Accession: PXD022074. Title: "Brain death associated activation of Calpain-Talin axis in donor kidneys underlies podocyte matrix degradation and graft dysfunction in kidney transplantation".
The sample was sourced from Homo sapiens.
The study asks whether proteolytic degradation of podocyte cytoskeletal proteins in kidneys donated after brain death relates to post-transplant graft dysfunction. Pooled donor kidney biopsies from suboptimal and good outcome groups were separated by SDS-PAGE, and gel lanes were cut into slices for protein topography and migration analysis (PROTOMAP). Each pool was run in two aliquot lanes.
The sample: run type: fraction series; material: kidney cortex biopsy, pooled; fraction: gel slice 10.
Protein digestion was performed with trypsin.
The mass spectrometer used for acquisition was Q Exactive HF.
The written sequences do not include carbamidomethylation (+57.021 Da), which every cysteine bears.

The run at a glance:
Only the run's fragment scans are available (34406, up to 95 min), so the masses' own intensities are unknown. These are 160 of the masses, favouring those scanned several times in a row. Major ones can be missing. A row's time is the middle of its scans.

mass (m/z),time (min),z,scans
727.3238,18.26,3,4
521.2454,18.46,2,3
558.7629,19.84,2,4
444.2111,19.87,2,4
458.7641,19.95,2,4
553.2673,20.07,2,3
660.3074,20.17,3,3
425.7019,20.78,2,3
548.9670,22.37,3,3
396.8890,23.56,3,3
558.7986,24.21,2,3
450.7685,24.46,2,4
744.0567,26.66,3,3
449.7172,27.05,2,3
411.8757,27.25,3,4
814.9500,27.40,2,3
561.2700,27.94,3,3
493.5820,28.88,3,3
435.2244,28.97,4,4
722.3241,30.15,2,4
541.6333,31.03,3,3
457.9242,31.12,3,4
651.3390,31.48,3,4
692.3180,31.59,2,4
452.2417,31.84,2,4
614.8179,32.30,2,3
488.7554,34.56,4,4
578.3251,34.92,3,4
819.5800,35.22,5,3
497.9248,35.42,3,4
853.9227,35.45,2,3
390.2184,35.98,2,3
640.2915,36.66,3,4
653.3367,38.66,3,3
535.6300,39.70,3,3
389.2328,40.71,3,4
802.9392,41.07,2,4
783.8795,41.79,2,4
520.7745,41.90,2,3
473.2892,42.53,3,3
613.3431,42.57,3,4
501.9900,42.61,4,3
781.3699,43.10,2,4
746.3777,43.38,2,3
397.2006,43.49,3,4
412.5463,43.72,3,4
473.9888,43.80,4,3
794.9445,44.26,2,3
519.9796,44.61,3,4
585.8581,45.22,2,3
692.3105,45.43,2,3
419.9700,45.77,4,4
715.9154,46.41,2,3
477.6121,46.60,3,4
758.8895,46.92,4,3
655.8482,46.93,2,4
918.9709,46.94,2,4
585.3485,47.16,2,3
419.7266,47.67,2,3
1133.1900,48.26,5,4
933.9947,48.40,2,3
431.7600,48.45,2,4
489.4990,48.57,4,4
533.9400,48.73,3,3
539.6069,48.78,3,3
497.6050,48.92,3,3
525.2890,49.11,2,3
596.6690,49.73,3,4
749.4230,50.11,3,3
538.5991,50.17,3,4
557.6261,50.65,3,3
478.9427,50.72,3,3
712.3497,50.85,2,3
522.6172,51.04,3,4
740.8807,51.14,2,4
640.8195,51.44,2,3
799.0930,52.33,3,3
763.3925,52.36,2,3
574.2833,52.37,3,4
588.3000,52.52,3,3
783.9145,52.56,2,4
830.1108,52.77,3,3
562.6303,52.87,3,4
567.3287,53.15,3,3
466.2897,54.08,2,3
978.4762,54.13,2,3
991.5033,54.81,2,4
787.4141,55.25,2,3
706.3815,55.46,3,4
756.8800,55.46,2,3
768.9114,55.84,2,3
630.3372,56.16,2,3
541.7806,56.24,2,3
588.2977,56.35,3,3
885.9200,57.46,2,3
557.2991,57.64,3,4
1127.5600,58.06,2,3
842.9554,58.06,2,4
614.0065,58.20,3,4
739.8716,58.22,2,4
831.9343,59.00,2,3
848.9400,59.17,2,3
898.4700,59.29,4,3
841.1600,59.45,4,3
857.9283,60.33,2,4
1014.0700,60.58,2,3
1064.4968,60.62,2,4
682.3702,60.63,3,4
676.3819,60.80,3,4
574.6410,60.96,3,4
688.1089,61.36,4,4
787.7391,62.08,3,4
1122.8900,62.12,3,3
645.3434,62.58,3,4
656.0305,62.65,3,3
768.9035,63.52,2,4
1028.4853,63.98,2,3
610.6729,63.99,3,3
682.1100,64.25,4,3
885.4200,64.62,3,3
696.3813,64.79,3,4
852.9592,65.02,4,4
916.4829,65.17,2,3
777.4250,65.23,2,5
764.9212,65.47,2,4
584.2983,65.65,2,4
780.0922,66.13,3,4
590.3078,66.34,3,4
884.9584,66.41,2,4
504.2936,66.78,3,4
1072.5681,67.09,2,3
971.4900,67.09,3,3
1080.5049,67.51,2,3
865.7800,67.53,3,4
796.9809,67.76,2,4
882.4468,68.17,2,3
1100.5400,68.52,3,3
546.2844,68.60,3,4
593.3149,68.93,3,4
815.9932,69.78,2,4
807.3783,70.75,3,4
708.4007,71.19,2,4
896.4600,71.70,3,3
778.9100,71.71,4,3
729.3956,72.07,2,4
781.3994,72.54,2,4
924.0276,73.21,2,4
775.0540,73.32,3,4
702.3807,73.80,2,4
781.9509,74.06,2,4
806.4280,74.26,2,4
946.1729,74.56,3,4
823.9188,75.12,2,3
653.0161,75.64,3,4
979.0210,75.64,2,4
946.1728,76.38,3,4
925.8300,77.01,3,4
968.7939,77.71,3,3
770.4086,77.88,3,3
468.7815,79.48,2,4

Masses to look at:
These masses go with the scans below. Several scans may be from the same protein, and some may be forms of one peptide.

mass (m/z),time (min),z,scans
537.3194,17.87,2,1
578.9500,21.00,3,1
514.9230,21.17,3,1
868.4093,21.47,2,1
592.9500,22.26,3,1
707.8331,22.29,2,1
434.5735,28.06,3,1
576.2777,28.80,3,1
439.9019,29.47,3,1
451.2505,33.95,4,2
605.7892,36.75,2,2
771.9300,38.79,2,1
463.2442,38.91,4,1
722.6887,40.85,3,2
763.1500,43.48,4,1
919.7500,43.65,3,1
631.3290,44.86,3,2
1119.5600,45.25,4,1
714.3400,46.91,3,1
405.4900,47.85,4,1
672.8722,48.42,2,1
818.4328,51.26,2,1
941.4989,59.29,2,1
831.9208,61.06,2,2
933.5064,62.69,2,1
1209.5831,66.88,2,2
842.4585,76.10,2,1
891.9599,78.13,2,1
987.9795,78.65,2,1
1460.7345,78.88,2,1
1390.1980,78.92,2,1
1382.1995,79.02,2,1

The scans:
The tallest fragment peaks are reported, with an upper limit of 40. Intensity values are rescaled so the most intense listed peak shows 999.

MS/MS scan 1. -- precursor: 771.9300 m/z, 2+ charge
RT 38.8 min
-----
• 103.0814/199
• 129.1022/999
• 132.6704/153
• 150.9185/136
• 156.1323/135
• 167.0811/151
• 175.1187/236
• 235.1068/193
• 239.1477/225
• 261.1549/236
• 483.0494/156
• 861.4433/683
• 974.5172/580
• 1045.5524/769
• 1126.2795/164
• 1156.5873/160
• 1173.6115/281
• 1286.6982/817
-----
Likeliest peptide: KQLQALSSELAQAR
Confidence: 0.90
Competing matches: -
Peak labels: y(1) 175.1187; b(2)-H2O 239.1477; y(8) 861.4433; y(9) 974.5172; y(10) 1045.5524; y(11)-NH3 1156.5873; y(11) 1173.6115; y(12) 1286.6982

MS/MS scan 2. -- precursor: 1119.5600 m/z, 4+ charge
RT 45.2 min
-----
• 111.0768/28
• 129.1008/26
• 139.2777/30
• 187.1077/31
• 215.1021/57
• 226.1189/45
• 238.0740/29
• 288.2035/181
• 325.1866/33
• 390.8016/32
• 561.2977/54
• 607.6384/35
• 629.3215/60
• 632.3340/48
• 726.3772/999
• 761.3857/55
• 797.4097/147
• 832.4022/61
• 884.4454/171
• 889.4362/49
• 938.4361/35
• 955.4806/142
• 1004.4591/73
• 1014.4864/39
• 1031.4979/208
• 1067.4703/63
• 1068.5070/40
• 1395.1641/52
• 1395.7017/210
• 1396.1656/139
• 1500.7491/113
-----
Likeliest peptide: unknown

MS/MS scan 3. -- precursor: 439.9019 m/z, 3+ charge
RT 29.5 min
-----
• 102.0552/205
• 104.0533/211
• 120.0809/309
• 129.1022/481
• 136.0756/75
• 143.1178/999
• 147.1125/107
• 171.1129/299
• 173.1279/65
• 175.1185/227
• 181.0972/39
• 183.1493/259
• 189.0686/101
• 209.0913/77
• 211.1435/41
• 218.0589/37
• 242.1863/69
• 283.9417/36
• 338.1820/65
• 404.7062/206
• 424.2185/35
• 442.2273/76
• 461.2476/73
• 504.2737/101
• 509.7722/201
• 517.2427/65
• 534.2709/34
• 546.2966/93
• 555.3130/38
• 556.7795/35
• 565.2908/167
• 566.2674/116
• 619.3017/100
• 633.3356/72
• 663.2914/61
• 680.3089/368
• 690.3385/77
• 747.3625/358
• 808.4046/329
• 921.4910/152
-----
Likeliest peptide: GLEPLKNNNYR
Confidence: 0.99
Competing matches: -
Peak labels: E immonium 102.0552; Y immonium 136.0756; a(2) 143.1178; b(2) 171.1129; y(1) 175.1185; internal PL-CO 183.1493; internal PL 211.1435; internal LK 242.1863; y(2) 338.1820; y(6)++ 404.7062; y(7)++ 461.2476; y(8)++ 509.7722; y(9)-H2O++ 565.2908; y(4) 566.2674; y(5) 680.3089; y(6) 808.4046; y(7) 921.4910

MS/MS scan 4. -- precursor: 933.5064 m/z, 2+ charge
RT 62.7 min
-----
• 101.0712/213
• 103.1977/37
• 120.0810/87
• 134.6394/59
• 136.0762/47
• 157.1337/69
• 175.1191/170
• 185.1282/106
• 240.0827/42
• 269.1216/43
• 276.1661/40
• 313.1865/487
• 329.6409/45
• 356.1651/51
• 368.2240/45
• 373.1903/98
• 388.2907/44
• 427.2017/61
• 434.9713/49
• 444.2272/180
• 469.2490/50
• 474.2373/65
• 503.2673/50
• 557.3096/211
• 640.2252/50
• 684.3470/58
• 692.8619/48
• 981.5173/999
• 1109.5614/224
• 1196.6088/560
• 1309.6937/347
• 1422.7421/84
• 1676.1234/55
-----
Likeliest peptide: ALQMLLSQPVTYQAFR
Confidence: 0.90
Competing matches: -
Peak labels: Q immonium 101.0712; F immonium 120.0810; Y immonium 136.0762; a(2) 157.1337; y(1) 175.1191; b(2) 185.1282; b(3) 313.1865; internal LQM 373.1903; b(4)-NH3 427.2017; b(4) 444.2272; b(5) 557.3096; y(5) 684.3470; y(8) 981.5173; y(9) 1109.5614; y(10) 1196.6088; y(11) 1309.6937

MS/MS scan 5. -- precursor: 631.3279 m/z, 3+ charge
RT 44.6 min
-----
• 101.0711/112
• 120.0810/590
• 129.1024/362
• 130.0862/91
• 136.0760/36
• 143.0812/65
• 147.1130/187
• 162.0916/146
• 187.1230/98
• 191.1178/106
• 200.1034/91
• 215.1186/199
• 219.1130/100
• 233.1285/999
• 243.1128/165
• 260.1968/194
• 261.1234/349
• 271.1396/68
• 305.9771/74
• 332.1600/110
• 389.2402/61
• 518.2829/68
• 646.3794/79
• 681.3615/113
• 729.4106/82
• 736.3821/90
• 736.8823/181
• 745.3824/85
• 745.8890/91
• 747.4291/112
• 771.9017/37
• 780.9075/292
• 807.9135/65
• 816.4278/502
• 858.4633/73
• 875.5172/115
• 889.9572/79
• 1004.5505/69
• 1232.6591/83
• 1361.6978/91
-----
Likeliest peptide: [+42.0106]-AFAAQEDLEKTKEELK
Confidence: 0.80
Competing matches: -
Peak labels: Q immonium 101.0711; F immonium 120.0810; y(1)-H2O 129.1024; y(1)-NH3 130.0862; internal AA 143.0812; y(1) 147.1130; internal FA-CO 191.1178; internal AQ 200.1034; internal FA 219.1130; a(2) 233.1285; b(2)-H2O 243.1128; y(2) 260.1968; b(2) 261.1234; internal AAQ 271.1396; b(3) 332.1600; y(3) 389.2402; y(4) 518.2829; y(5) 646.3794; y(11)++ 681.3615; y(6)-H2O 729.4106; y(12)-H2O++ 736.3821; y(12)-NH3++ 736.8823; y(12)++ 745.3824; y(12)++ iso1 745.8890; y(6) 747.4291; y(13)-H2O++ 771.9017; y(13)++ 780.9075; y(14)-NH3++ 807.9135; y(14)++ 816.4278; y(7) 875.5172; y(15)++ 889.9572; y(8) 1004.5505; y(10) 1232.6591; y(11) 1361.6978

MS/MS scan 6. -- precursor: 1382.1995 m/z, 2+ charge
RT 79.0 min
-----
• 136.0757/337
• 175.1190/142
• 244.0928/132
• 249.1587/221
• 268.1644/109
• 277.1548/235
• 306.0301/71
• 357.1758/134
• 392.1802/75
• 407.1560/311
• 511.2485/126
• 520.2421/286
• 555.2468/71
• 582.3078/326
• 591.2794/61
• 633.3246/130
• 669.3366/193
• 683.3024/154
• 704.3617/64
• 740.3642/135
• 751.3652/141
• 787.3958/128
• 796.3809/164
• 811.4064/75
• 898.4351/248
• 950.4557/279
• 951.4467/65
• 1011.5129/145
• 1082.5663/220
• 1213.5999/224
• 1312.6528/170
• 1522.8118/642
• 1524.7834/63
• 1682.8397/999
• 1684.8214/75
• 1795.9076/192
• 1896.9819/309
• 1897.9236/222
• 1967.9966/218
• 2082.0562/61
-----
Likeliest peptide: YLYDQLATICPIVMALSAASPFYR
Confidence: 0.99
Competing matches: -
Peak labels: Y immonium 136.0757; y(1) 175.1190; internal DQ 244.0928; a(2) 249.1587; b(2) 277.1548; internal DQL 357.1758; internal LYD 392.1802; internal YDQ 407.1560; internal LYDQ 520.2421; b(4) 555.2468; y(4) 582.3078; y(5) 669.3366; b(5) 683.3024; y(6) 740.3642; b(6) 796.3809; y(7) 811.4064; y(8) 898.4351; b(8)-H2O 950.4557; b(8)-NH3 951.4467; y(9) 1011.5129; y(10) 1082.5663; y(11) 1213.5999; y(12) 1312.6528; y(14) 1522.8118; y(15) 1682.8397; y(16) 1795.9076; y(17) 1896.9819; y(18) 1967.9966

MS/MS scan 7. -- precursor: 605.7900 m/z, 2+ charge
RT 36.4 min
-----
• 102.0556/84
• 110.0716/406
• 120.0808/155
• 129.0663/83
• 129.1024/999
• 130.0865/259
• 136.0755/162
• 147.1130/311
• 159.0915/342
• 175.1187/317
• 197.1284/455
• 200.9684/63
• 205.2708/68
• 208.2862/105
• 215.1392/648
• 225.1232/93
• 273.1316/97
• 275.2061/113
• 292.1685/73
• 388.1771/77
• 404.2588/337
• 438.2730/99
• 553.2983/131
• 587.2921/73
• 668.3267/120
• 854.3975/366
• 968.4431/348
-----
Likeliest peptide: ELNWDDYKK
Confidence: 0.99
Competing matches: -
Peak labels: a(1) 102.0556; y(1)-H2O 129.1024; y(1)-NH3 130.0865; Y immonium 136.0755; y(1) 147.1130; W immonium 159.0915; a(2) 215.1392; b(2)-H2O 225.1232; y(2) 275.2061; internal YK 292.1685; y(3) 438.2730; y(4) 553.2983; y(5) 668.3267; y(6) 854.3975; y(7) 968.4431

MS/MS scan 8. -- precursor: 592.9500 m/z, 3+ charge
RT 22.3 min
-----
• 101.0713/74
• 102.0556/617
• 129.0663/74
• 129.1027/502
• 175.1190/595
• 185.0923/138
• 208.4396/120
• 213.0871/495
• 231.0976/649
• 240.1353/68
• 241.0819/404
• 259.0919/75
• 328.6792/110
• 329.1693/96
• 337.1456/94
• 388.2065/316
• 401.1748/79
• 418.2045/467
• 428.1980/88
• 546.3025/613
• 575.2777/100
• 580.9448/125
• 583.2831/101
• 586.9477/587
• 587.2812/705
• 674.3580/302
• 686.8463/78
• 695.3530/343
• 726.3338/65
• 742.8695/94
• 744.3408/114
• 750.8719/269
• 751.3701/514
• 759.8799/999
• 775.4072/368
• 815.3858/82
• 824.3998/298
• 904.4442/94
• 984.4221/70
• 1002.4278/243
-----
Likeliest peptide: [+42.0106]-SEEERVTETQKNER
Confidence: 0.90
Competing matches: -
Peak labels: Q immonium 101.0713; a(1) 102.0556; y(1) 175.1190; a(2) 231.0976; b(2)-H2O 241.0819; b(2) 259.0919; y(5)-H2O++ 328.6792; y(5)-NH3++ 329.1693; b(5)++ 337.1456; y(6)++ 388.2065; y(3)-NH3 401.1748; y(3) 418.2045; b(7)-H2O++ 428.1980; y(4) 546.3025; parent-H2O+++ 586.9477; parent-NH3+++ 587.2812; y(5) 674.3580; y(11)-NH3++ 686.8463; y(11)++ 695.3530; y(12)-H2O++ 750.8719; y(12)-NH3++ 751.3701; y(12)++ 759.8799; y(6) 775.4072; y(13)-H2O++ 815.3858; y(13)++ 824.3998; y(7) 904.4442; b(8)-H2O 984.4221; b(8) 1002.4278

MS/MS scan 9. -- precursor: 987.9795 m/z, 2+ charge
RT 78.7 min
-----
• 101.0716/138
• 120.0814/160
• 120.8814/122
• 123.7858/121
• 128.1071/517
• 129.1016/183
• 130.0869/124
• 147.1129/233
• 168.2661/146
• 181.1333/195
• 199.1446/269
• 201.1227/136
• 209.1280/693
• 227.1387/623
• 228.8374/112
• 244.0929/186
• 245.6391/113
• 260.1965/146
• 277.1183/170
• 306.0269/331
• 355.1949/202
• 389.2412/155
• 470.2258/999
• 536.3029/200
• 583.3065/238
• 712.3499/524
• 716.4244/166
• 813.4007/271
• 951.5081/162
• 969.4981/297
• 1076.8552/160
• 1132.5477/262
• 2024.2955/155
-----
Likeliest peptide: [+42.0106]-IAQDLEMYGVNYFEIK
Confidence: 0.90
Competing matches: -
Peak labels: Q immonium 101.0716; F immonium 120.0814; a(1) 128.1071; y(1)-H2O 129.1016; y(1)-NH3 130.0869; y(1) 147.1129; a(2) 199.1446; b(2)-H2O 209.1280; b(2) 227.1387; internal QD 244.0929; y(2) 260.1965; internal FE 277.1183; b(3) 355.1949; y(3) 389.2412; b(4) 470.2258; y(4) 536.3029; b(5) 583.3065; b(6) 712.3499; y(6) 813.4007; y(8)-H2O 951.5081; y(8) 969.4981; y(9) 1132.5477

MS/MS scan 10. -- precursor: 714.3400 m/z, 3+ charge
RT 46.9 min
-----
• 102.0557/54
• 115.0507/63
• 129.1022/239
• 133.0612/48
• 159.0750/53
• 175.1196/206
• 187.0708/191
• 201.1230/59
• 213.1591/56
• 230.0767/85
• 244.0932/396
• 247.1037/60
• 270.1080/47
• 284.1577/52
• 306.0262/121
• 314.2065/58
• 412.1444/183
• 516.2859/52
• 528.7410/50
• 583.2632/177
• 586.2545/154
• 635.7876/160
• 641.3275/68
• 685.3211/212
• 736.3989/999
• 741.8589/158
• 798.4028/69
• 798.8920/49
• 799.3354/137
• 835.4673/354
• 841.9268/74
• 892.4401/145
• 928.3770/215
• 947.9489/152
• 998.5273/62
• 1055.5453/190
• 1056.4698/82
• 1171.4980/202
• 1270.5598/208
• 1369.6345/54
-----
Likeliest peptide: GGDQTSLLVVDKETDNMYR
Confidence: 0.90
Competing matches: -
Peak labels: E immonium 102.0557; b(2) 115.0507; y(1) 175.1196; internal SL 201.1230; internal LV 213.1591; b(3) 230.0767; internal DQ 244.0932; internal SLL 314.2065; y(8)++ 528.7410; y(4) 583.2632; y(9)++ 586.2545; y(10)++ 635.7876; y(11)++ 685.3211; y(12)++ 741.8589; y(13)++ 798.4028; y(6) 799.3354; y(14)++ 841.9268; y(15)++ 892.4401; y(7) 928.3770; y(16)-NH3++ 947.9489; y(8) 1056.4698; y(9) 1171.4980; y(10) 1270.5598; y(11) 1369.6345

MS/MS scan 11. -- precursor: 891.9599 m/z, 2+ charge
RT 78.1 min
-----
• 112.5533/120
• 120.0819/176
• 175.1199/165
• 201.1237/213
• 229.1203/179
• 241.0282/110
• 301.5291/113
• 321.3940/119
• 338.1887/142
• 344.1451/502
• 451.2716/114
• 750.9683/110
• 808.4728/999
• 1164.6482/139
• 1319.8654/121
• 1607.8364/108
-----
Likeliest peptide: DLDFQLQDPFLLYR
Confidence: 0.99
Competing matches: -
Peak labels: F immonium 120.0819; y(1) 175.1199; a(2) 201.1237; b(2) 229.1203; y(2) 338.1887; b(3) 344.1451; y(3) 451.2716; y(6) 808.4728; y(9) 1164.6482

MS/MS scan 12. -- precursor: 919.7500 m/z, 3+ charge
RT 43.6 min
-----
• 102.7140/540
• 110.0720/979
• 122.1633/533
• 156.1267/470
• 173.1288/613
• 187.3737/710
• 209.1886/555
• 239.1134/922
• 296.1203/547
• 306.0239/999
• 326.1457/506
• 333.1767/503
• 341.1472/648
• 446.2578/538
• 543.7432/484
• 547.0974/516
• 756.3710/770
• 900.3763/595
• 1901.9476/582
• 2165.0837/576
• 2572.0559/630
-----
Likeliest peptide: HTSPVFSPANPESSM[+15.9949]EDCLAHLGEK with an M+1 precursor
Confidence: 0.55
Competing matches: -
Peak labels: H immonium 110.0720; b(2) 239.1134; b(3) 326.1457; y(3) 333.1767; internal NPE 341.1472; y(4) 446.2578; b(7) 756.3710

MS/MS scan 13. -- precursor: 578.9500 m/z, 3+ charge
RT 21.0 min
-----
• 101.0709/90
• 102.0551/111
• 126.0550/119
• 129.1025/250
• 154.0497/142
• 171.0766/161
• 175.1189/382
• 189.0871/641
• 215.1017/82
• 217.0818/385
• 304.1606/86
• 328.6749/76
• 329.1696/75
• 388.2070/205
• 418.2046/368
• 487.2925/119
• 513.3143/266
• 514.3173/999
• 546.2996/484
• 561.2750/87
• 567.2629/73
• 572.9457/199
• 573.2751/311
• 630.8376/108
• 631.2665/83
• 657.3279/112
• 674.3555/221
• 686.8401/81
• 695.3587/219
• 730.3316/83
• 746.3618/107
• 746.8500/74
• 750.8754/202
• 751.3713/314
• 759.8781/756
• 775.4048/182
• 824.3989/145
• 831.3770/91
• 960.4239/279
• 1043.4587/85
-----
Compared with scan 8, the neutral mass is about 42.00 Da lighter. Shared peaks include that scan's y(3), y(4), y(5), y(6), y(6)++, y(11)++, y(12)++ and y(13)++. Moved by the same mass: that scan's b(8) to 960.4239.
Likeliest peptide: SEEERVTETQKNER
Confidence: 0.90
Competing matches: -
Peak labels: Q immonium 101.0709; E immonium 102.0551; y(1) 175.1189; a(2) 189.0871; b(2) 217.0818; y(2) 304.1606; y(5)-H2O++ 328.6749; y(5)-NH3++ 329.1696; y(6)++ 388.2070; y(3) 418.2046; y(4) 546.2996; parent-H2O+++ 572.9457; parent-NH3+++ 573.2751; y(10)++ 630.8376; b(5) 631.2665; y(5)-NH3 657.3279; y(5) 674.3555; y(11)-NH3++ 686.8401; y(11)++ 695.3587; b(6) 730.3316; y(12)-H2O++ 750.8754; y(12)-NH3++ 751.3713; y(12)++ 759.8781; y(6) 775.4048; y(13)++ 824.3989; b(7) 831.3770; b(8) 960.4239; b(9)-H2O 1043.4587

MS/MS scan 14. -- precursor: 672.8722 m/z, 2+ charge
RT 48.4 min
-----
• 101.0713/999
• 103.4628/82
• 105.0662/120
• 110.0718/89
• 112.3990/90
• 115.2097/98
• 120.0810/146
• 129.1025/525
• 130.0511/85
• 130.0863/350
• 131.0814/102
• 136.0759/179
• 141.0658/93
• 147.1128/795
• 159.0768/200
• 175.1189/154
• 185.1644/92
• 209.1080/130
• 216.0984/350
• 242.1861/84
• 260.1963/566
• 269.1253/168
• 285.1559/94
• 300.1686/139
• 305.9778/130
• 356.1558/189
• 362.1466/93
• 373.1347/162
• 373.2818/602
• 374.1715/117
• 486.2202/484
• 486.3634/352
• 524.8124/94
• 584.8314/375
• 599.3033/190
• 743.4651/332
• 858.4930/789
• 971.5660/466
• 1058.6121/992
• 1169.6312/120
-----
Likeliest peptide: ASQSLDQEILLK
Confidence: 0.99
Competing matches: -
Peak labels: Q immonium 101.0713; y(1)-H2O 129.1025; y(1)-NH3 130.0863; a(2) 131.0814; b(2)-H2O 141.0658; y(1) 147.1128; b(2) 159.0768; internal SQ 216.0984; y(2)-H2O 242.1861; y(2) 260.1963; b(3)-H2O 269.1253; b(4)-H2O 356.1558; internal DQE 373.1347; y(3) 373.2818; b(4) 374.1715; internal LDQE 486.2202; y(4) 486.3634; y(10)-H2O++ 584.8314; y(6) 743.4651; y(7) 858.4930; y(8) 971.5660; y(9) 1058.6121; y(10)-NH3 1169.6312

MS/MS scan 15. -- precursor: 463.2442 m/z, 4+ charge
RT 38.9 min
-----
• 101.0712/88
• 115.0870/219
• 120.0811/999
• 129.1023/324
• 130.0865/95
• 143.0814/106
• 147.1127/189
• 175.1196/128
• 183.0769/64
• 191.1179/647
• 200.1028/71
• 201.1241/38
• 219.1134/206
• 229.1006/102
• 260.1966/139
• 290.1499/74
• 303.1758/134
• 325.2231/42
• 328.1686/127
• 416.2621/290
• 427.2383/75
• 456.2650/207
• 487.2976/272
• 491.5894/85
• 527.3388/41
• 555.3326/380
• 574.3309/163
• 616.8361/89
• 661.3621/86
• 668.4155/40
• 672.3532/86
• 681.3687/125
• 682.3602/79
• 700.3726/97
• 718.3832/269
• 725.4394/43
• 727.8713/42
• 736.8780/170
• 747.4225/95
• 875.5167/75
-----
Likeliest peptide: AFAAQEDLEKTKEELK
Confidence: 0.99
Competing matches: -
Peak labels: Q immonium 101.0712; internal AA-CO 115.0870; F immonium 120.0811; y(1)-H2O 129.1023; y(1)-NH3 130.0865; internal AA 143.0814; y(1) 147.1127; a(2) 191.1179; internal AQ 200.1028; b(2) 219.1134; y(2) 260.1966; b(3) 290.1499; y(10)++ 616.8361; y(11)-H2O++ 672.3532; y(11)++ 681.3687; y(12)-NH3++ 736.8780; y(6) 747.4225; y(7) 875.5167
Probable second peptide in the scan: KPMVVLGSSALQR, charge 3, m/z 462.60; its peaks: y(1) 175.1196; y(2) 303.1758; y(3) 416.2621; b(4) 456.2650; y(4) 487.2976; b(5) 555.3326; y(5) 574.3309; y(6) 661.3621; b(6) 668.4155; y(7) 718.3832; b(7) 725.4394

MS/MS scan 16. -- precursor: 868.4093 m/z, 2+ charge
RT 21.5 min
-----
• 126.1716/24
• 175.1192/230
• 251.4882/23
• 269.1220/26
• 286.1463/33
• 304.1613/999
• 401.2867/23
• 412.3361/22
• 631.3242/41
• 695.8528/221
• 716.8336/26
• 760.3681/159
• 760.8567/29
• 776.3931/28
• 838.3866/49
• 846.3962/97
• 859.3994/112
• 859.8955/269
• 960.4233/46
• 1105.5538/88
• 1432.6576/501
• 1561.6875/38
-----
Relative to scan 13, the neutral mass is about 0.98 Da heavier. Recurring here: that scan's b(8), y(1) and y(2). Shifted by that mass, divided by the ion's charge: scan 13's y(6) to 776.3931, y(10)++ to 631.3242, y(11)++ to 695.8528, y(12)++ to 760.3681.
Likeliest peptide: SEEERVTETQKN[+0.9840]ER
Confidence: 0.99
Competing matches: -
Peak labels: y(1) 175.1192; y(2)-H2O 286.1463; y(2) 304.1613; y(10)++ 631.3242; y(11)++ 695.8528; b(12)++ 716.8336; y(12)++ 760.3681; y(6) 776.3931; parent-H2O++ 859.3994; parent-NH3++ 859.8955; b(8) 960.4233; y(9) 1105.5538; b(12) 1432.6576; b(13) 1561.6875

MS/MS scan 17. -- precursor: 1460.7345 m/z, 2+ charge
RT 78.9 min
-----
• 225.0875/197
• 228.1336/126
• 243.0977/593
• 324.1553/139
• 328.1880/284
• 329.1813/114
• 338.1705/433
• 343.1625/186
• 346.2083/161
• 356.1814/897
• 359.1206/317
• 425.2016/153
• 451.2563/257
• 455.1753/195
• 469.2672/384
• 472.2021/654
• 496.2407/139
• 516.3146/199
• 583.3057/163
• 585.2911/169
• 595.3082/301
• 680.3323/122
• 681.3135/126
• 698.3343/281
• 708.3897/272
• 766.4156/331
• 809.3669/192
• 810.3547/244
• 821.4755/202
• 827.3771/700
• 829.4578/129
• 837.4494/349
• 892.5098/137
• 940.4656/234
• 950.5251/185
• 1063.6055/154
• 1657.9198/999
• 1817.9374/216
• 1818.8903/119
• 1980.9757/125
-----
Likeliest peptide: [+42.0106]-EAILNDEIYCPPETAVLLASYAVQAK
Confidence: 0.90
Competing matches: -
Peak labels: b(2)-H2O 225.0875; internal LN 228.1336; b(2) 243.0977; internal PPE 324.1553; a(3) 328.1880; y(3)-NH3 329.1813; b(3)-H2O 338.1705; internal LND 343.1625; y(3) 346.2083; b(3) 356.1814; internal NDE 359.1206; internal PPET 425.2016; b(4)-H2O 451.2563; b(4) 469.2672; internal LNDE 472.2021; internal PPETA 496.2407; y(5) 516.3146; b(5) 583.3057; internal PPETAV 595.3082; b(6)-H2O 680.3323; b(6)-NH3 681.3135; b(6) 698.3343; y(7) 766.4156; b(7)-H2O 809.3669; b(7)-NH3 810.3547; b(7) 827.3771; y(16)++ 829.4578; y(8) 837.4494; b(8) 940.4656; y(9) 950.5251; y(10) 1063.6055; y(16) 1657.9198; y(17) 1817.9374; y(18) 1980.9757

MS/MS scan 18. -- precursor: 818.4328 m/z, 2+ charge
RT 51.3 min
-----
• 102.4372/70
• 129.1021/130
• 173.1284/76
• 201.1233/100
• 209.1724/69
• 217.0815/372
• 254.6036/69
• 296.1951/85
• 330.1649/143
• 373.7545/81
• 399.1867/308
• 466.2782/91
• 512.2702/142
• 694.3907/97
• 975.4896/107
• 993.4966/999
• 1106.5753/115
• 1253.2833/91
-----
Likeliest peptide: SEISLLPSDIDRYK
Confidence: 0.90
Competing matches: -
Peak labels: y(1)-H2O 129.1021; internal IS-CO 173.1284; internal IS 201.1233; b(2) 217.0815; b(3) 330.1649; b(4)-H2O 399.1867; y(3) 466.2782; b(5)-H2O 512.2702; y(5) 694.3907; y(8)-H2O 975.4896; y(8) 993.4966; y(9) 1106.5753

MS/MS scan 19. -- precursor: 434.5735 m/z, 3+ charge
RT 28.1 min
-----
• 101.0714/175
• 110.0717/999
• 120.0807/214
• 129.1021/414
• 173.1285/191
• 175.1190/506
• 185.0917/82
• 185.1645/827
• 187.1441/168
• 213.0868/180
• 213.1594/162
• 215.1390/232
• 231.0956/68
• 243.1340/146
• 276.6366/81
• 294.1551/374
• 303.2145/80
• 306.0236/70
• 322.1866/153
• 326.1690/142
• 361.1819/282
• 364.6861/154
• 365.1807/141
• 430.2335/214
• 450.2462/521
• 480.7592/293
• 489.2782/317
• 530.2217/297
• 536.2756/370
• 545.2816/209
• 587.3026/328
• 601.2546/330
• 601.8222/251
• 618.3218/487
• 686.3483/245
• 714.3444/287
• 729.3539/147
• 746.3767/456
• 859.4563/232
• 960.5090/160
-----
Likeliest peptide: VLETLQEKGER
Confidence: 0.99
Competing matches: -
Peak labels: Q immonium 101.0714; y(1) 175.1190; a(2) 185.1645; internal TL-CO 187.1441; internal ET-H2O 213.0868; b(2) 213.1594; internal TL 215.1390; internal ET 231.0956; internal LE 243.1340; y(3) 361.1819; y(6)-H2O++ 364.6861; y(6)-NH3++ 365.1807; y(7)++ 430.2335; y(8)++ 480.7592; y(4) 489.2782; y(9)-H2O++ 536.2756; y(9)++ 545.2816; y(10)++ 601.8222; y(5) 618.3218; y(6)-NH3 729.3539; y(6) 746.3767; y(7) 859.4563; y(8) 960.5090

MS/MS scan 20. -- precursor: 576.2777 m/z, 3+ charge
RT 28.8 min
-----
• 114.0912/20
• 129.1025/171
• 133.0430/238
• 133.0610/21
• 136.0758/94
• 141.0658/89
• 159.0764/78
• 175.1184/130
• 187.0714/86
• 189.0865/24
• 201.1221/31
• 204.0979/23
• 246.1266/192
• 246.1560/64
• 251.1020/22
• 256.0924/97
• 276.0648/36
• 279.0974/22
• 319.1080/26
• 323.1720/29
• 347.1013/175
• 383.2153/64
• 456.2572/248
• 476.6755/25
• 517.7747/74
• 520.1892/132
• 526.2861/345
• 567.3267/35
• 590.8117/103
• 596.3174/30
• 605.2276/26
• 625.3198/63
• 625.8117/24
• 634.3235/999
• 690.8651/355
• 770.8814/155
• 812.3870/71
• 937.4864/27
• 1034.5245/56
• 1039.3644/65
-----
Likeliest peptide: ADCISEPVNREPPSR
Confidence: 0.99
Competing matches: -
Peak labels: C(cam) immonium 133.0430; a(2) 159.0764; y(1) 175.1184; b(2) 187.0714; internal IS 201.1221; internal DC 276.0648; a(3) 319.1080; b(3) 347.1013; y(4) 456.2572; y(9)-NH3++ 517.7747; y(9)++ 526.2861; y(10)++ 590.8117; internal PVNRE 596.3174; y(11)-H2O++ 625.3198; y(11)-NH3++ 625.8117; y(11)++ 634.3235; y(12)++ 690.8651; y(13)++ 770.8814; y(8)-NH3 937.4864

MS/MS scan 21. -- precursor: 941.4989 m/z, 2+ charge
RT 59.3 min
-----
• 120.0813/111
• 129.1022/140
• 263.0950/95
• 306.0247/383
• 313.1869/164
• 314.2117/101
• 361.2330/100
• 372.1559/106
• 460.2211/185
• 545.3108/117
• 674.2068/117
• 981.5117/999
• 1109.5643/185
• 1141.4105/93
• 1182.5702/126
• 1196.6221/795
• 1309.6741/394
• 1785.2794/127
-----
Compared with scan 4, the neutral mass is about 15.99 Da heavier. Shared peaks include scan 4's b(3), y(8), y(9), y(10) and y(11). Moved by the same mass: scan 4's b(4) to 460.2211.
Likeliest peptide: ALQM[+15.9949]LLSQPVTYQAFR
Confidence: 0.90
Competing matches: -
Peak labels: F immonium 120.0813; b(3) 313.1869; b(4) 460.2211; y(8) 981.5117; y(9) 1109.5643; y(10) 1196.6221; y(11) 1309.6741

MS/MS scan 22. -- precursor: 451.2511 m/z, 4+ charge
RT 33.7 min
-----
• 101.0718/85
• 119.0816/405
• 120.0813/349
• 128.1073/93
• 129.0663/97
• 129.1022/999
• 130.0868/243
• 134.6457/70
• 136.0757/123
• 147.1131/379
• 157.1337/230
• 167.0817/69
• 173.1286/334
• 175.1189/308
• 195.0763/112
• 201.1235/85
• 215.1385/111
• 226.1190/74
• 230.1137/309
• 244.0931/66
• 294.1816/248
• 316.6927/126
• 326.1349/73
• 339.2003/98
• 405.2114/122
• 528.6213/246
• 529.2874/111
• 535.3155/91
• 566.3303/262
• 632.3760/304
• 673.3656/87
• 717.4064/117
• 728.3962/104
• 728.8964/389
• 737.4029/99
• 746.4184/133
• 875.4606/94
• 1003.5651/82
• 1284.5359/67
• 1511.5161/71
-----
Likeliest peptide: VTQQDVKKENPLQFK
Confidence: 0.99
Competing matches: -
Peak labels: Q immonium 101.0718; F immonium 120.0813; y(1)-H2O 129.1022; y(1)-NH3 130.0868; y(1) 147.1131; a(2) 173.1286; b(2) 201.1235; internal TQ 230.1137; internal QD 244.0931; y(2) 294.1816; y(5)++ 316.6927; internal PLQ 339.2003; y(3)-NH3 405.2114; y(9)++ 566.3303; y(5) 632.3760; y(12)-H2O++ 728.3962; y(12)-NH3++ 728.8964; y(12)++ 737.4029; y(6) 746.4184; y(7) 875.4606; y(8) 1003.5651

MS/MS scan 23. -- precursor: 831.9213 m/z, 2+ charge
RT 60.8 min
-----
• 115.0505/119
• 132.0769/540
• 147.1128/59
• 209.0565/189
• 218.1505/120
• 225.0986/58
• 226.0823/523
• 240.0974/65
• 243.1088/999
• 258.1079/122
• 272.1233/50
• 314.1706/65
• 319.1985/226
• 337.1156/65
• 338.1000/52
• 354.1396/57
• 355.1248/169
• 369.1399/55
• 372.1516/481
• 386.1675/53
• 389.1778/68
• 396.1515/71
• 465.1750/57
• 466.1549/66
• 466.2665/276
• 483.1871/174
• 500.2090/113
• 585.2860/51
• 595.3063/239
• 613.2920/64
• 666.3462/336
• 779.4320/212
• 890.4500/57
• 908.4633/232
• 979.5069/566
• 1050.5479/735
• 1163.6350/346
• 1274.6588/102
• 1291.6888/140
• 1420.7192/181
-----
Likeliest peptide: NQEQLAAELAEFTAK
Confidence: 0.99
Competing matches: -
Peak labels: y(1) 147.1128; y(2) 218.1505; b(2)-H2O 225.0986; b(2)-NH3 226.0823; internal QE-H2O 240.0974; b(2) 243.1088; internal QE 258.1079; internal AAE 272.1233; internal AEL 314.1706; y(3) 319.1985; b(3)-H2O 354.1396; b(3)-NH3 355.1248; b(3) 372.1516; internal QEQ 386.1675; y(4) 466.2665; b(4)-NH3 483.1871; b(4) 500.2090; y(5) 595.3063; b(5) 613.2920; y(6) 666.3462; y(7) 779.4320; y(8)-H2O 890.4500; y(8) 908.4633; y(9) 979.5069; y(10) 1050.5479; y(11) 1163.6350; y(12)-NH3 1274.6588; y(12) 1291.6888; y(13) 1420.7192

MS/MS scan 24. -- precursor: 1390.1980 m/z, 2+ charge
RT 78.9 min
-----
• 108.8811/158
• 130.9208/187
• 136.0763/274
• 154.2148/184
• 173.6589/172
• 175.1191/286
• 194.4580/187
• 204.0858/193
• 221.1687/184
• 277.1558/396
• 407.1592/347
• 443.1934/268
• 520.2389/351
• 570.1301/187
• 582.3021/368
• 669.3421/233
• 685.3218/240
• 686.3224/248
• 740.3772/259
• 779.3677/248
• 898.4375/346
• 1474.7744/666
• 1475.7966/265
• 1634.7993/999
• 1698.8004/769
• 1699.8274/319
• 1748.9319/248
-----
Against scan 6, the neutral mass is about 16.00 Da heavier. Shared peaks include that scan's b(2), y(1), y(4), y(5), y(6) and y(8). Shifted by that mass: scan 6's y(15) to 1698.8004.
Likeliest peptide: YLYDQLATICPIVM[+15.9949]ALSAASPFYR
Confidence: 0.90
Competing matches: -
Peak labels: Y immonium 136.0763; y(1) 175.1191; b(2) 277.1558; internal YDQ 407.1592; internal LYDQ 520.2389; y(4) 582.3021; y(5) 669.3421; y(6) 740.3772; b(6)-NH3 779.3677; y(8) 898.4375; y(15) 1698.8004

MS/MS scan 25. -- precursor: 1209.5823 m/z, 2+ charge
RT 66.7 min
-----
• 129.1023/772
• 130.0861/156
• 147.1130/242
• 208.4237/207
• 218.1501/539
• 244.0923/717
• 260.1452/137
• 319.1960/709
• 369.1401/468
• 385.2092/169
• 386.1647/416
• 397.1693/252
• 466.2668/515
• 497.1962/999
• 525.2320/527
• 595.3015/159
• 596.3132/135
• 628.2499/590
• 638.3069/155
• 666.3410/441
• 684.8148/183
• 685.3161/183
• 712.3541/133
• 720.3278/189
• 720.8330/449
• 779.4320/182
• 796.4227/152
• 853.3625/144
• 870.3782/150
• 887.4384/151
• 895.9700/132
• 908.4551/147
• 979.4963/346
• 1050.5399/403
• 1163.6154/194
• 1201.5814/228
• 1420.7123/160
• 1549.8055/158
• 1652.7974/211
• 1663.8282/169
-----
Compared with scan 23, the neutral mass is about 755.32 Da heavier. Recurring here: scan 23's y(5), y(6), y(7), y(8), y(9), y(10), y(11) and y(13).
Likeliest peptide: [-17.0265]-QAADQMKNQEQLAAELAEFTAK
Confidence: 0.99
Competing matches: -
Peak labels: y(1)-H2O 129.1023; y(1)-NH3 130.0861; y(1) 147.1130; y(2) 218.1501; internal DQ 244.0923; y(3) 319.1960; b(4) 369.1401; internal LAAE 385.2092; internal QEQ 386.1647; y(4) 466.2668; b(5) 497.1962; y(5) 595.3015; b(6) 628.2499; y(6) 666.3410; b(12)++ 684.8148; b(12)++ iso1 685.3161; b(13)++ 720.3278; y(7) 779.4320; b(8)-NH3 853.3625; b(8) 870.3782; y(16)-NH3++ 887.4384; y(16)++ 895.9700; y(8) 908.4551; y(9) 979.4963; y(10) 1050.5399; y(11) 1163.6154; y(13) 1420.7123

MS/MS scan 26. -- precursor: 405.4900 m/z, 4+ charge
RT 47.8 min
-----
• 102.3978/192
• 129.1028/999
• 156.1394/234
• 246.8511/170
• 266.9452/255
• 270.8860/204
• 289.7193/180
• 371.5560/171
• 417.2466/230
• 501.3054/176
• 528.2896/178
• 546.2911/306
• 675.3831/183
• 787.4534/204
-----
Likeliest peptide: LDKYPTLLKELER with an M+1 precursor
Confidence: 0.80
Competing matches: -
Peak labels: y(3) 417.2466; y(8)++ 501.3054; y(4) 546.2911; y(6) 787.4534

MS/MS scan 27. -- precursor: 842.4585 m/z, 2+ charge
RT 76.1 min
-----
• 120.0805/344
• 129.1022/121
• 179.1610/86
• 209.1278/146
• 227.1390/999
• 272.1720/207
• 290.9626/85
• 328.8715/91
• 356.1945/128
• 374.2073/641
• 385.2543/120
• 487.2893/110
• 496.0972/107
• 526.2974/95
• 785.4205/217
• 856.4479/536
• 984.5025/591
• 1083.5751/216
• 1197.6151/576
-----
Likeliest peptide: [+42.0106]-LAFLNVQAAEEALPR
Confidence: 0.85
Competing matches: -
Peak labels: F immonium 120.0805; b(2)-H2O 209.1278; b(2) 227.1390; y(2) 272.1720; b(3)-H2O 356.1945; b(3) 374.2073; y(3) 385.2543; b(4) 487.2893; y(7) 785.4205; y(8) 856.4479; y(9) 984.5025; y(10) 1083.5751; y(11) 1197.6151

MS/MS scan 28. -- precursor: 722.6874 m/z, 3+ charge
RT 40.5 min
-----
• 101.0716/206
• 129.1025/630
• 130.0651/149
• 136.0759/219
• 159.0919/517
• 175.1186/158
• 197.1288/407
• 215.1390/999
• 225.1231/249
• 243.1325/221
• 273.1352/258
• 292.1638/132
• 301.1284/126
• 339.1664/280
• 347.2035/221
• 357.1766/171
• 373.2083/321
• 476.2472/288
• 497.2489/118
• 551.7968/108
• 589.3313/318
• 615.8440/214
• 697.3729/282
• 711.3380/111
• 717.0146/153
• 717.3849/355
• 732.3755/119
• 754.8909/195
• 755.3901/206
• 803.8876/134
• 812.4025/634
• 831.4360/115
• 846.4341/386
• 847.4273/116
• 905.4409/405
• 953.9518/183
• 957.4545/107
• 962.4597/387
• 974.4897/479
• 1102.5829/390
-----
Likeliest peptide: ELNWDDYKKQEQLETAR
Confidence: 0.99
Competing matches: -
Peak labels: Q immonium 101.0716; Y immonium 136.0759; W immonium 159.0919; y(1) 175.1186; a(2) 215.1390; b(2)-H2O 225.1231; b(2) 243.1325; internal NW-CO 273.1352; internal YK 292.1638; internal NW 301.1284; b(3)-H2O 339.1664; y(3) 347.2035; b(3) 357.1766; y(4) 476.2472; y(9)++ 551.7968; y(5) 589.3313; y(10)++ 615.8440; y(11)++ 697.3729; parent-NH3+++ 717.0146; y(6) 717.3849; y(12)++ 754.8909; y(12)++ iso1 755.3901; y(13)-NH3++ 803.8876; y(13)++ 812.4025; y(7) 846.4341; y(14)++ 905.4409; y(15)-NH3++ 953.9518; y(8)-NH3 957.4545; y(15)++ 962.4597; y(8) 974.4897; y(9) 1102.5829

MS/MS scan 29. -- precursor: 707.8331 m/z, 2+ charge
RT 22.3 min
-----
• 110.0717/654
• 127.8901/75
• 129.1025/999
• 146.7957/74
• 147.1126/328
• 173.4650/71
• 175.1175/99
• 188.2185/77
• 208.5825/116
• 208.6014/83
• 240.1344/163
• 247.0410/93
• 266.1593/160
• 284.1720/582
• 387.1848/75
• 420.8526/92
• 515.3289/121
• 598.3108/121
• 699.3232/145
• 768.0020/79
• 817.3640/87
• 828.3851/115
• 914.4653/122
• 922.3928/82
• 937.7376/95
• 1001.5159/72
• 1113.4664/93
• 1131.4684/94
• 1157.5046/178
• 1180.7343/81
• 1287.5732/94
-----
Likeliest peptide: KEEEATEWQHK
Confidence: 0.99
Competing matches: -
Peak labels: H immonium 110.0717; y(1)-H2O 129.1025; y(1) 147.1126; b(2)-H2O 240.1344; y(2)-H2O 266.1593; y(2) 284.1720; b(3) 387.1848; y(4) 598.3108; parent-NH3++ 699.3232; b(7) 817.3640; y(6) 828.3851; b(9)-H2O 1113.4664; y(9) 1157.5046

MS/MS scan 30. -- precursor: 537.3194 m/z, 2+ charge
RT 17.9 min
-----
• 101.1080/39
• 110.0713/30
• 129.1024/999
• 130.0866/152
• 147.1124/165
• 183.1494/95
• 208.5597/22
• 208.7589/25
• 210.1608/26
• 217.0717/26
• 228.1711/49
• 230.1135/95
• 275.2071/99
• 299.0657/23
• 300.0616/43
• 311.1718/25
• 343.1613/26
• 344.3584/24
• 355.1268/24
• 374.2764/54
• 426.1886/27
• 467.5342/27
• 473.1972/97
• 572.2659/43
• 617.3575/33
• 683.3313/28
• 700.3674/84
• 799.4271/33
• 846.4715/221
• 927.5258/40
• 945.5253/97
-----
Likeliest peptide: KVTQQDVKK
Confidence: 0.99
Competing matches: -
Peak labels: a(1) 101.1080; y(1)-H2O 129.1024; y(1)-NH3 130.0866; y(1) 147.1124; b(2)-H2O 210.1608; b(2) 228.1711; internal TQ 230.1135; y(2) 275.2071; internal QDV 343.1613; y(3) 374.2764; internal TQQD 473.1972; y(5) 617.3575; b(6)-NH3 683.3313; b(6) 700.3674; b(7) 799.4271; y(7) 846.4715; b(8) 927.5258; y(8) 945.5253

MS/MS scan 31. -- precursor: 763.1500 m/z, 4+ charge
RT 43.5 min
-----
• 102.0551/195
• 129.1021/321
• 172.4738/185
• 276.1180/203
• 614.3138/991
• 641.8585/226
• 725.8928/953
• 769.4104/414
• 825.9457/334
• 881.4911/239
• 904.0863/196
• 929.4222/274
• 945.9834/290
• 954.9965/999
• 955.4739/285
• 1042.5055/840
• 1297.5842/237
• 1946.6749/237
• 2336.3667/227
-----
Likeliest peptide: EINAREESLVEELSPASEKKPVPPSEGK
Confidence: 0.90
Competing matches: -
Peak labels: a(1) 102.0551; y(1)-H2O 129.1021; y(6) 614.3138; y(12)++ 641.8585; y(14)++ 725.8928; y(15)++ 769.4104; y(16)++ 825.9457; b(8) 929.4222; y(18)-H2O++ 945.9834; y(18)++ 954.9965; b(9) 1042.5055

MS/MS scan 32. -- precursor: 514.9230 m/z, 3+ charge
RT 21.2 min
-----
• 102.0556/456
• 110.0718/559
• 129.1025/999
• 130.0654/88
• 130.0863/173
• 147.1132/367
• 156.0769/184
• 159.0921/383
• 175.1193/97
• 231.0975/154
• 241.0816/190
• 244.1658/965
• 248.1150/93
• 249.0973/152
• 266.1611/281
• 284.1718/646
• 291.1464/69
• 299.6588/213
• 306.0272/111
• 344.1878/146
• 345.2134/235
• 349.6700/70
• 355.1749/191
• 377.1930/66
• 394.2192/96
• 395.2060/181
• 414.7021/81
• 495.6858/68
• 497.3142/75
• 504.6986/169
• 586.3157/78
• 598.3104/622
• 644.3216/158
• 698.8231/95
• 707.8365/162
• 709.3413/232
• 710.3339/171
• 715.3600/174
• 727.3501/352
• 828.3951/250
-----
Compared with scan 29, the neutral mass is about 128.10 Da heavier. Recurring here: scan 29's y(1), y(2), y(4) and y(6).
Likeliest peptide: KKEEEATEWQHK
Confidence: 0.99
Competing matches: -
Peak labels: E immonium 102.0556; H immonium 110.0718; b(2)++ 129.1025; y(1)-NH3 130.0863; y(1) 147.1132; W immonium 159.0921; internal TE 231.0975; y(2)-H2O 266.1611; y(2) 284.1718; y(4)-NH3++ 291.1464; y(4)++ 299.6588; b(6)-NH3++ 349.6700; y(5)-H2O++ 355.1749; y(3)-H2O 394.2192; y(3)-NH3 395.2060; y(6)++ 414.7021; y(4) 598.3104; b(5) 644.3216; b(11)++ 698.8231; y(11)++ 707.8365; y(5)-H2O 709.3413; y(5)-NH3 710.3339; b(6) 715.3600; y(5) 727.3501; y(6) 828.3951

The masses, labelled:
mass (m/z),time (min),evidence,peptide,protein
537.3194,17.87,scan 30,KVTQQDVKK,RDX
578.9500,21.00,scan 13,SEEERVTETQKNER,RDX
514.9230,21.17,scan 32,KKEEEATEWQHK,RDX
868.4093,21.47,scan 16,SEEERVTETQKN[+0.9840]ER,RDX
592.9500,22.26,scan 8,[+42.0106]-SEEERVTETQKNER,RDX
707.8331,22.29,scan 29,KEEEATEWQHK,RDX
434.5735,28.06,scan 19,VLETLQEKGER,GCLC
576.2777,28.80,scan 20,ADCISEPVNREPPSR,GPD2
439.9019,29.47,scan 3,GLEPLKNNNYR,GCLC
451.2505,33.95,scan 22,VTQQDVKKENPLQFK,RDX
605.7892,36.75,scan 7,ELNWDDYKK,GPD2
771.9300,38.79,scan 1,KQLQALSSELAQAR,RDX
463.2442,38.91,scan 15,AFAAQEDLEKTKEELK,RDX
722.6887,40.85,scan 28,ELNWDDYKKQEQLETAR,GPD2
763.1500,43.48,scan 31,EINAREESLVEELSPASEKKPVPPSEGK,BCL2L13
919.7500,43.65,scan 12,HTSPVFSPANPESSM[+15.9949]EDCLAHLGEK with an M+1 precursor (uncertain),"BCL2L13, if the peptide is right"
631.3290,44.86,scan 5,[+42.0106]-AFAAQEDLEKTKEELK (uncertain),"RDX, if the peptide is right"
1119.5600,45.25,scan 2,unknown,-
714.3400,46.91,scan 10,GGDQTSLLVVDKETDNMYR,PDZK1 (or a close relative)
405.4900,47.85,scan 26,LDKYPTLLKELER with an M+1 precursor (uncertain),"ARHGEF7, if the peptide is right"
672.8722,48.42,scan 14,ASQSLDQEILLK,BCL2L13
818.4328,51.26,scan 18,SEISLLPSDIDRYK,GPD2
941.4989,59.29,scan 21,ALQM[+15.9949]LLSQPVTYQAFR,BCL2L13
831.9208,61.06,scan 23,NQEQLAAELAEFTAK,RDX
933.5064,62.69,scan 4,ALQMLLSQPVTYQAFR,BCL2L13
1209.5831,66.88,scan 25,[-17.0265]-QAADQMKNQEQLAAELAEFTAK,RDX
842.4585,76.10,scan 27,[+42.0106]-LAFLNVQAAEEALPR,GPD2
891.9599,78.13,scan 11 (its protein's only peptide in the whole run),DLDFQLQDPFLLYR,DCP1B (rests on one peptide)
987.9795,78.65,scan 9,[+42.0106]-IAQDLEMYGVNYFEIK,RDX
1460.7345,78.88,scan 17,[+42.0106]-EAILNDEIYCPPETAVLLASYAVQAK,RDX
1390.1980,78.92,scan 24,YLYDQLATICPIVM[+15.9949]ALSAASPFYR,GCLC
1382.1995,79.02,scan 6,YLYDQLATICPIVMALSAASPFYR,GCLC

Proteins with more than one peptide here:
- Scans 1, 8, 9, 13, 15, 16, 17, 22, 23, 25, 29, 30 and 32: 11 peptides of Radixin (RDX, P35241). These scans cover residues 64-79, 108-133, 194-209, 406-427, 437-464, 510-523 and 526-539 of its 583 residues. Scan 5 may belong here too.
- Scans 3, 6, 19 and 24: 3 peptides of Glutamate--cysteine ligase catalytic subunit (GCLC, P48506). These scans cover residues 74-84, 264-287 and 313-323 of its 637 residues.
- Scans 4, 14, 21 and 31: 3 peptides of Bcl-2-like protein 13 (BCL2L13, Q9BXK5). These scans cover residues 47-58, 122-137 and 413-440 of its 485 residues. Scan 12 may belong here too.
- Scans 7, 18, 20, 27 and 28: 5 peptides of Glycerol-3-phosphate dehydrogenase, mitochondrial (GPD2, P43304). These scans cover residues 43-57, 558-572, 580-596 and 616-629 of its 727 residues.